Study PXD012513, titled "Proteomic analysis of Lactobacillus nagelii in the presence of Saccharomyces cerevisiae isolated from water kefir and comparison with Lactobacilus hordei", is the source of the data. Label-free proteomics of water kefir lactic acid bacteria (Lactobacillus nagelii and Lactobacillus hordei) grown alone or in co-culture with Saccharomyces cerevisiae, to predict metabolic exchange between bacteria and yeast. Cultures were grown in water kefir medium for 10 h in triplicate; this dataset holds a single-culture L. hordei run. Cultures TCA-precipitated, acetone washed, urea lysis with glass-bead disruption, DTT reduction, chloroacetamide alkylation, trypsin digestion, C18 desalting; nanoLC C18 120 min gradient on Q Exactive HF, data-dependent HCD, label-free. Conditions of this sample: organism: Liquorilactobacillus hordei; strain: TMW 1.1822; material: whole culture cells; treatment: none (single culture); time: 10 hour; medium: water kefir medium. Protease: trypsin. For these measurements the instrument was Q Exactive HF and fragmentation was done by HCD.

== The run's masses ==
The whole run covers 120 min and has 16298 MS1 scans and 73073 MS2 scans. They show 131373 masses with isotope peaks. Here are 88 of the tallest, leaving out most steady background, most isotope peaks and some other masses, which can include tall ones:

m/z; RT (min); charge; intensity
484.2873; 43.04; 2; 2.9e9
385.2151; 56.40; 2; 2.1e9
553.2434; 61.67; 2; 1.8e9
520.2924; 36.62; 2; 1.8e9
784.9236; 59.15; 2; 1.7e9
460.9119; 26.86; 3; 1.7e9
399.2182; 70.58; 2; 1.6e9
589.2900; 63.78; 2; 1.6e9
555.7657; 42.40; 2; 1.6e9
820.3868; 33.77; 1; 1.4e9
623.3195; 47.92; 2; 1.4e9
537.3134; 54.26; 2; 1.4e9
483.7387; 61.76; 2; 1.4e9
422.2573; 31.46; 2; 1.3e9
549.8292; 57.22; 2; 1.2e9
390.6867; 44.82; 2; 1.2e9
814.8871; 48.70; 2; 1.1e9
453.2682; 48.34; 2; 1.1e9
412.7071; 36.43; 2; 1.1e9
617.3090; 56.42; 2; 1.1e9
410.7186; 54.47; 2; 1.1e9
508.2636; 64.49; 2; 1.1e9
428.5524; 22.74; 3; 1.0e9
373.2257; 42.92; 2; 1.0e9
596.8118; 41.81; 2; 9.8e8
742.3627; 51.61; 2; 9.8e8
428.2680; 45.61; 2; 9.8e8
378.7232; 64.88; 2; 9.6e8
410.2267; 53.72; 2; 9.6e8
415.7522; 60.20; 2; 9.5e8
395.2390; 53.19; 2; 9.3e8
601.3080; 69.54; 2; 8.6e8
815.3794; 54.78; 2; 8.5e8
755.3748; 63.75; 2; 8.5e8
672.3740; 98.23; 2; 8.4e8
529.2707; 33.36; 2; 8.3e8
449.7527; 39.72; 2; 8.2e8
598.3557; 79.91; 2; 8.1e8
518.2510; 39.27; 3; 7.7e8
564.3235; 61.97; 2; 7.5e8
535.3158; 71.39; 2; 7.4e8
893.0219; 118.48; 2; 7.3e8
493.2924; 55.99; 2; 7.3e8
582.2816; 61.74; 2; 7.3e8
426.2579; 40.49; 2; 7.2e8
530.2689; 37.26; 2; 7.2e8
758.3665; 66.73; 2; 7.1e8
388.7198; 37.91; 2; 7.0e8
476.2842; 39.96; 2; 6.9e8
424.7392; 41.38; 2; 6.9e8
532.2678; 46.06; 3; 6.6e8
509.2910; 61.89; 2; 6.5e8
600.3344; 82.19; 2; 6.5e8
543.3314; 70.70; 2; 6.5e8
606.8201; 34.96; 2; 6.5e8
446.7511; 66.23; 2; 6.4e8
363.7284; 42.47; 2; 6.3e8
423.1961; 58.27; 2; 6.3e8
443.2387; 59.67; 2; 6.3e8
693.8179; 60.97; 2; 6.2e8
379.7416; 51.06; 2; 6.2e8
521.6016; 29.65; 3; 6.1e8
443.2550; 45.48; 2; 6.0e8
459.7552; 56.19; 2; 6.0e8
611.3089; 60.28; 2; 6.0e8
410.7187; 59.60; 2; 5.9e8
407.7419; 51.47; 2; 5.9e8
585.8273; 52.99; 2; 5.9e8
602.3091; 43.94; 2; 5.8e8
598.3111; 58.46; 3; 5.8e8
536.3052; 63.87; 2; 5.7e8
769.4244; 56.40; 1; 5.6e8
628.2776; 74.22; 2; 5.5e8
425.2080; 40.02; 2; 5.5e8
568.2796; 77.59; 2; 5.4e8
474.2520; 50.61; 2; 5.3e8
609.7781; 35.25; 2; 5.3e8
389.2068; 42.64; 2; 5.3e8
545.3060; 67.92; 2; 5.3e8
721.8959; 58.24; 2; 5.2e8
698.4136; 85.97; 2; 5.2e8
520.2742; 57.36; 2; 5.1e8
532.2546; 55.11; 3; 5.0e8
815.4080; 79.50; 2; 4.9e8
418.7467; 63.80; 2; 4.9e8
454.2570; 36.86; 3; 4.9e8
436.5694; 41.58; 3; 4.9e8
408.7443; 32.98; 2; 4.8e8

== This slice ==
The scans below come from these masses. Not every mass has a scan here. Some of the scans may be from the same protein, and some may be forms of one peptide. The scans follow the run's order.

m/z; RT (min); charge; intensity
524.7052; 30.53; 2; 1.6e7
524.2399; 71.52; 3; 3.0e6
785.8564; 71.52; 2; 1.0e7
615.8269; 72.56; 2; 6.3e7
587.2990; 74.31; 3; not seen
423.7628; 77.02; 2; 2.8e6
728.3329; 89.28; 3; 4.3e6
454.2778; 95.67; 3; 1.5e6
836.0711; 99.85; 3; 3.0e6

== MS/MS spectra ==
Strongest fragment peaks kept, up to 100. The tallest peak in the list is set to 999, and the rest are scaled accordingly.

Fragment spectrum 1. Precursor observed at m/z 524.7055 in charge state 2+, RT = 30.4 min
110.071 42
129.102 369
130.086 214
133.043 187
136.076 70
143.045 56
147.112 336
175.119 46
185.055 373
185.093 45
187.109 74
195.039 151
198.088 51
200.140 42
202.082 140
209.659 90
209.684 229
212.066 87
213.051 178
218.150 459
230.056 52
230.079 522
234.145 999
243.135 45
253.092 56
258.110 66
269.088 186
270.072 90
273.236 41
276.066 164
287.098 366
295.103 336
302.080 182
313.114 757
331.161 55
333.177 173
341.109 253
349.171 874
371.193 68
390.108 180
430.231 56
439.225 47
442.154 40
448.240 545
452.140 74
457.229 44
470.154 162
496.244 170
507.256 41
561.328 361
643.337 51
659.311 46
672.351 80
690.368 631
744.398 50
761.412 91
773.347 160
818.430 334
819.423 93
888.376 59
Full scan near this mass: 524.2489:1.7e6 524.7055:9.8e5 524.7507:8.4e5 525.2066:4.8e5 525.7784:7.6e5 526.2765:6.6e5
Assigned peaks:
147.112 → y1 +K
218.150 → y2 +A
333.177 → y3 +D
496.244 → y4 +Y
659.311 → y5 +Y
773.347 → y6 +N
888.376 → y7 +D
276.066 → b2 +C[+57.0215]D
390.108 → b3 +N
129.102 → y1-18
130.086 → y1-17
200.140 → y2-18
133.043 → a1
136.076 → imm Y
Call: C[+57.0215]DNYYDAK [high, 99%]
From: dTDP-4-dehydrorhamnose 3,5-epimerase (BSQ49_04015, A0A3S6QT09, Liquorilactobacillus hordei)

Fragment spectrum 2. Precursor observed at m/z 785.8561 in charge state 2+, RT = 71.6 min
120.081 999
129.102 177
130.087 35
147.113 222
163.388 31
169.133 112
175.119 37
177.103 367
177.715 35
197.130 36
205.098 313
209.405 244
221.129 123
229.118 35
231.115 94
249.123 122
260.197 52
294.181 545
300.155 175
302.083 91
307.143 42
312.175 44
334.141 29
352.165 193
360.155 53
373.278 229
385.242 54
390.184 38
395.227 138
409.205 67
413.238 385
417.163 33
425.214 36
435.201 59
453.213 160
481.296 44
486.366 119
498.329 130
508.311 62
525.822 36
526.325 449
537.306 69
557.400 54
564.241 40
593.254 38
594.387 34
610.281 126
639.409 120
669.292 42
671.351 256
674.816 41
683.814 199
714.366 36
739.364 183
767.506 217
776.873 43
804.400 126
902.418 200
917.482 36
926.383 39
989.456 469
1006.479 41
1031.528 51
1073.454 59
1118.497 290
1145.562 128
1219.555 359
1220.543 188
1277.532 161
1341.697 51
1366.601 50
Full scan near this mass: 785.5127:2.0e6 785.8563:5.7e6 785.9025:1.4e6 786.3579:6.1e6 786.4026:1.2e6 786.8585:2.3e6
Assigned peaks:
147.113 → y1 +K
294.181 → y2 +F
409.205 → y3 +D
537.306 → y4 +K
739.364 → y6 +SD
902.418 → y7 +Y
989.456 → y8 +S
1118.497 → y9 +E
1219.555 → y10 +T
610.281 → y10(2+)
1366.601 → y11 +F
683.814 → y11(2+)
205.098 → b2 +GF
352.165 → b3 +F
453.213 → b4 +T
669.292 → b6 +ES
1277.532 → b11
129.102 → y1-18
130.087 → y1-17
674.816 → y11-18(2+)
435.201 → b4-18
564.241 → b5-18
177.103 → a2
221.129 → internal-FT-28
249.123 → internal-FT
120.081 → imm F
Call: GFFTESYSDKDFK [high, 99%]
From: dTDP-4-dehydrorhamnose 3,5-epimerase (BSQ49_04015, A0A3S6QT09, Liquorilactobacillus hordei)

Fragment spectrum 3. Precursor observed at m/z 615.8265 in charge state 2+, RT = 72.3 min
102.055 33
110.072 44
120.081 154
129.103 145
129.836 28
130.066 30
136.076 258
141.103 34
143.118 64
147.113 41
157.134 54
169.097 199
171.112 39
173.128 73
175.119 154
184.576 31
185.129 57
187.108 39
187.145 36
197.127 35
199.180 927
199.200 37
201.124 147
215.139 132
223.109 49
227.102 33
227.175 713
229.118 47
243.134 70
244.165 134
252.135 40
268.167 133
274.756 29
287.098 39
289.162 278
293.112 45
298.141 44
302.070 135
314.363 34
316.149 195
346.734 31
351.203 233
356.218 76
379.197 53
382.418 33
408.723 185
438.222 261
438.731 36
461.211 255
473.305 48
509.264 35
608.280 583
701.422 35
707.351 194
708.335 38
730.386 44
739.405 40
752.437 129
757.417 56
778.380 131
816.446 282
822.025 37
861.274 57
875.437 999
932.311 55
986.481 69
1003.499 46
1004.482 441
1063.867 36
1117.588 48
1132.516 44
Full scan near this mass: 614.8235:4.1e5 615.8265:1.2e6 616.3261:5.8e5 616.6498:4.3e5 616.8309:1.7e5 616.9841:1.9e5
Assigned peaks:
175.119 → y1 +R
289.162 → y2 +N
461.211 → y4 +GD
608.280 → y5 +F
707.351 → y6 +V
778.380 → y7 +A
875.437 → y8 +P
438.222 → y8(2+)
1004.482 → y9 +E
227.175 → b2 +II
356.218 → b3 +E
752.437 → b7-18
199.180 → a2
141.103 → internal-PA-28
143.118 → internal-AV-28
169.097 → internal-PA
171.112 → internal-AV
215.139 → internal-IE-28
227.102 → internal-EP
243.134 → internal-IE
268.167 → internal-PAV
287.098 → internal-GDN
298.141 → internal-EPA
102.055 → imm E
120.081 → imm F
Call: IIEPAVFGDNR [high, 99%]
From: dTDP-4-dehydrorhamnose 3,5-epimerase (BSQ49_04015, A0A3S6QT09, Liquorilactobacillus hordei)

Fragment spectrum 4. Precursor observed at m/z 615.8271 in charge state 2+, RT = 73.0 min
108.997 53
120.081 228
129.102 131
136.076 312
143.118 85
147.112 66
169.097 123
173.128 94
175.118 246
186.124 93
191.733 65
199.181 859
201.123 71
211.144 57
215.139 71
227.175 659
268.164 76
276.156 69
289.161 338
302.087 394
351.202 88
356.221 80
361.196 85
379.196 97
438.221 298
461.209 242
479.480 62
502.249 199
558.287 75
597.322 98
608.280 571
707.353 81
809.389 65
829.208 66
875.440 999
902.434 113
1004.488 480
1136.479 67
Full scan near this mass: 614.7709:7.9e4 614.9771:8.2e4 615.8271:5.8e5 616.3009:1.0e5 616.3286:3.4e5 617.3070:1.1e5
The same precursor as scan 3. The peaks in common include that scan's y1, y2, y4, y5, y6, y8, y8(2+) and y9.
Assigned peaks:
175.118 → y1 +R
289.161 → y2 +N
461.209 → y4 +GD
608.280 → y5 +F
707.353 → y6 +V
875.440 → y8 +PA
438.221 → y8(2+)
1004.488 → y9 +E
227.175 → b2 +II
356.221 → b3 +E
199.181 → a2
169.097 → internal-PA
268.164 → internal-PAV
120.081 → imm F
Call: IIEPAVFGDNR [high, 99%]
From: dTDP-4-dehydrorhamnose 3,5-epimerase (BSQ49_04015, A0A3S6QT09, Liquorilactobacillus hordei)

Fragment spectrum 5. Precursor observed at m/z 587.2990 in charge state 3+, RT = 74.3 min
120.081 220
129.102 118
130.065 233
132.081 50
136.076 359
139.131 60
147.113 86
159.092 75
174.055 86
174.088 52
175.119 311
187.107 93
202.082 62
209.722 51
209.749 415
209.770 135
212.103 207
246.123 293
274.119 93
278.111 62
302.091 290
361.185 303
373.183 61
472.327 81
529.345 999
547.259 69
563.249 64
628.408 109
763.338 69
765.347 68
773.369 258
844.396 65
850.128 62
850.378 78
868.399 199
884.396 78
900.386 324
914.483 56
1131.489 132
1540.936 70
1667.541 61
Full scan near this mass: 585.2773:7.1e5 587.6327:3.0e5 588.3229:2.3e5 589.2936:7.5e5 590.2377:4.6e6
Assigned peaks: -
Call: unassigned

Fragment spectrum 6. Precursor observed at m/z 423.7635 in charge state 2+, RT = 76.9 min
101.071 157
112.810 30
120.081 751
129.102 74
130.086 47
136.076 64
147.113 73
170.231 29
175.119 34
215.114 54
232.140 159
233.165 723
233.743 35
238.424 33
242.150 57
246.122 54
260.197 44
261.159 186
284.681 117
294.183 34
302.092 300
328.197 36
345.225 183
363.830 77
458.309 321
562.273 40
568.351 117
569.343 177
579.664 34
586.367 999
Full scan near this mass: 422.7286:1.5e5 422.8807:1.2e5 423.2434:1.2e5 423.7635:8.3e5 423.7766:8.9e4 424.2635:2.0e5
Assigned peaks:
175.119 → y1 +R
232.140 → y2 +G
345.225 → y3 +L
458.309 → y4 +I
586.367 → y5 +Q
261.159 → b2 +FI
215.114 → y2-17
328.197 → y3-17
569.343 → y5-17
233.165 → a2
242.150 → internal-IQ
101.071 → imm Q
120.081 → imm F
Call: FIQILGR [high, 99%]
From: Small conserved membrane protein (BSQ49_03885, A0A3Q8CBR9, Liquorilactobacillus hordei)

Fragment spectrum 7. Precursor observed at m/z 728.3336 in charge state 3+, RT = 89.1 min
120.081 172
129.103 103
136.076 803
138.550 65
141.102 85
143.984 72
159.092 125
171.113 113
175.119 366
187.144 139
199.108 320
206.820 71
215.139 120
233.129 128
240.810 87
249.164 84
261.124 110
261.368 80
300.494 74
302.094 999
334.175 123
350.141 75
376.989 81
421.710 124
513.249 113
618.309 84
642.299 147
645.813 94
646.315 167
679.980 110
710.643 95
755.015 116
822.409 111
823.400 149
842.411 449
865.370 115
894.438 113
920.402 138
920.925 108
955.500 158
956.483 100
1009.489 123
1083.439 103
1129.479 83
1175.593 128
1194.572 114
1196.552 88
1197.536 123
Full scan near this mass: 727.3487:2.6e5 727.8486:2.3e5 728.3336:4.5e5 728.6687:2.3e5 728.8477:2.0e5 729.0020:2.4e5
Assigned peaks:
175.119 → y1 +R
513.249 → y4 +SNH
642.299 → y5 +E
842.411 → y7 +LS
421.710 → y7(2+)
955.500 → y8 +I
1175.593 → y10 +GY
679.980 → y17(3+)
334.175 → internal-GYI
136.076 → imm Y
159.092 → imm W
Call: GSPTYGEWEGYILSESNHR at M+1 [fairly high, 90%]
From: dTDP-4-dehydrorhamnose 3,5-epimerase (BSQ49_04015, A0A3S6QT09, Liquorilactobacillus hordei)

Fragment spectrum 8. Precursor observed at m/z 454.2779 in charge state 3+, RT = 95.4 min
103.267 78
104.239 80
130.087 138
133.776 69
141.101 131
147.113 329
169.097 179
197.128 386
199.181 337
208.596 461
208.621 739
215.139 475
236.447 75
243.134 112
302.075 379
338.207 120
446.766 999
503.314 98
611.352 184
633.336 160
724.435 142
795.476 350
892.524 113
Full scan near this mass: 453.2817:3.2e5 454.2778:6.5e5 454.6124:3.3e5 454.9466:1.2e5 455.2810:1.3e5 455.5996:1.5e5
Assigned peaks:
147.113 → y1 +K
611.352 → y5
724.435 → y6 +I
795.476 → y7 +A
892.524 → y8 +P
446.766 → y8(2+)
503.314 → y9(2+) +L
243.134 → b2 +EL
130.087 → y1-17
338.207 → b3-18
215.139 → a2
141.101 → internal-PA-28
169.097 → internal-PA
633.336 → internal-PAIHDV
Call: ELLLPAIHDVIK [high, 99%]
From: Ribosome maturation factor RimM (rimM, A0A3Q8C9V3, Liquorilactobacillus hordei)

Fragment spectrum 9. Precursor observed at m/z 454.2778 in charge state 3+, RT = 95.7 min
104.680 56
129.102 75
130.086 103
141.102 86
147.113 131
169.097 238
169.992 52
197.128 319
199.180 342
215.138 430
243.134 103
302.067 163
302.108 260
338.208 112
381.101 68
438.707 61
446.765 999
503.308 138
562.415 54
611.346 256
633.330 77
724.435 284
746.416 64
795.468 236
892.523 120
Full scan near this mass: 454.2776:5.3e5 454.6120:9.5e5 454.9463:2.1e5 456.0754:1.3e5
The same precursor as scan 8 and at about the same time. Recurring here: that scan's b2, y1, y5, y6, y7, y8, y8(2+) and y9(2+).
Assigned peaks:
147.113 → y1 +K
611.346 → y5
724.435 → y6 +I
795.468 → y7 +A
892.523 → y8 +P
446.765 → y8(2+)
503.308 → y9(2+) +L
243.134 → b2 +EL
129.102 → y1-18
130.086 → y1-17
338.208 → b3-18
215.138 → a2
141.102 → internal-PA-28
169.097 → internal-PA
633.330 → internal-PAIHDV
Call: ELLLPAIHDVIK [high, 99%]
From: Ribosome maturation factor RimM (rimM, A0A3Q8C9V3, Liquorilactobacillus hordei)

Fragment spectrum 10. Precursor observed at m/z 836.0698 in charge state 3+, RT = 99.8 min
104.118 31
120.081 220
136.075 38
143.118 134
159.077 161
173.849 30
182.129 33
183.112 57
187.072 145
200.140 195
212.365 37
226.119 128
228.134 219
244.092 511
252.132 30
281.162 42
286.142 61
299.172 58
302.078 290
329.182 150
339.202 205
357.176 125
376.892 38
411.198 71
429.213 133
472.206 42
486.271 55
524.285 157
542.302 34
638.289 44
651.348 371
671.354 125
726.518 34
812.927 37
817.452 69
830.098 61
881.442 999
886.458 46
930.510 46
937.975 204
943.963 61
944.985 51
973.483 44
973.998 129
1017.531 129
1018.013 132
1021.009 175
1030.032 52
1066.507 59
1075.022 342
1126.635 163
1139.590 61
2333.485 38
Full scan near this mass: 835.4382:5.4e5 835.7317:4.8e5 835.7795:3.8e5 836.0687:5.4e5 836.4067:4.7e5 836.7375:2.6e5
Assigned peaks:
817.452 → y8
812.927 → y15(2+)
886.458 → y16(2+) +F
943.963 → y17(2+) +D
1075.022 → y19(2+) +DF
187.072 → b2 +DA
244.092 → b3 +G
357.176 → b4 +I
472.206 → b5 +D
1066.507 → y19-17(2+)
159.077 → a2
329.182 → a4
228.134 → internal-AGV
286.142 → internal-GID
120.081 → imm F
Call: DAGIDFDFIQDNHSLSSQAGVLR at M+1 [fairly high, 90%]
From: dTDP-4-dehydrorhamnose 3,5-epimerase (BSQ49_04015, A0A3S6QT09, Liquorilactobacillus hordei)

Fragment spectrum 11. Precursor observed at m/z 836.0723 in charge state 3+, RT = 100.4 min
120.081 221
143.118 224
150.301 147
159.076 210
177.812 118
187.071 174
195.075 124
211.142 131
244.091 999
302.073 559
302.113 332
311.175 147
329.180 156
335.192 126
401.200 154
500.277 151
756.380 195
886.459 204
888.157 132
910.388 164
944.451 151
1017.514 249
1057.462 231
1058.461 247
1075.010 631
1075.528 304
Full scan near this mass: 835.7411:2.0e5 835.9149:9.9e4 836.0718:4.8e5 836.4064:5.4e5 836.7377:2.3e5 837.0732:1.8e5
Assigned peaks:
756.380 → y14(2+)
886.459 → y16(2+) +FI
1017.514 → y18(2+) +FD
1075.010 → y19(2+) +D
187.071 → b2 +DA
244.091 → b3 +G
500.277 → y10-18(2+)
159.076 → a2
120.081 → imm F
Call: DAGIDFDFIQDNHSLSSQAGVLR at M+1 [fairly high, 90%]
From: dTDP-4-dehydrorhamnose 3,5-epimerase (BSQ49_04015, A0A3S6QT09, Liquorilactobacillus hordei)

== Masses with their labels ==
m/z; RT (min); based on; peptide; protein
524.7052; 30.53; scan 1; C[+57.0215]DNYYDAK; dTDP-4-dehydrorhamnose 3,5-epimerase (A0A3S6QT09)
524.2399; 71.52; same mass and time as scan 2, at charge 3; GFFTESYSDKDFK; dTDP-4-dehydrorhamnose 3,5-epimerase (A0A3S6QT09)
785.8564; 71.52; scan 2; GFFTESYSDKDFK; dTDP-4-dehydrorhamnose 3,5-epimerase (A0A3S6QT09)
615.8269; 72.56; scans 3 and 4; IIEPAVFGDNR; dTDP-4-dehydrorhamnose 3,5-epimerase (A0A3S6QT09)
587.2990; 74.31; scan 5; no label; -
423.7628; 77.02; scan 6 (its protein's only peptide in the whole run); FIQILGR; Small conserved membrane protein (A0A3Q8CBR9) (rests on one peptide)
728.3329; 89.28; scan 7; GSPTYGEWEGYILSESNHR at M+1; dTDP-4-dehydrorhamnose 3,5-epimerase (A0A3S6QT09)
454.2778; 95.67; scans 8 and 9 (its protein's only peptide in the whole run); ELLLPAIHDVIK; rimM (rests on one peptide)
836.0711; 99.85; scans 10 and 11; DAGIDFDFIQDNHSLSSQAGVLR at M+1; dTDP-4-dehydrorhamnose 3,5-epimerase (A0A3S6QT09)

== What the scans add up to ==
- Scans 1, 2, 3, 4, 7, 10 and 11: 5 peptides of dTDP-4-dehydrorhamnose 3,5-epimerase (BSQ49_04015, A0A3S6QT09, Liquorilactobacillus hordei). These scans cover residues 16-62, 94-112 and 137-144 of its 193 residues.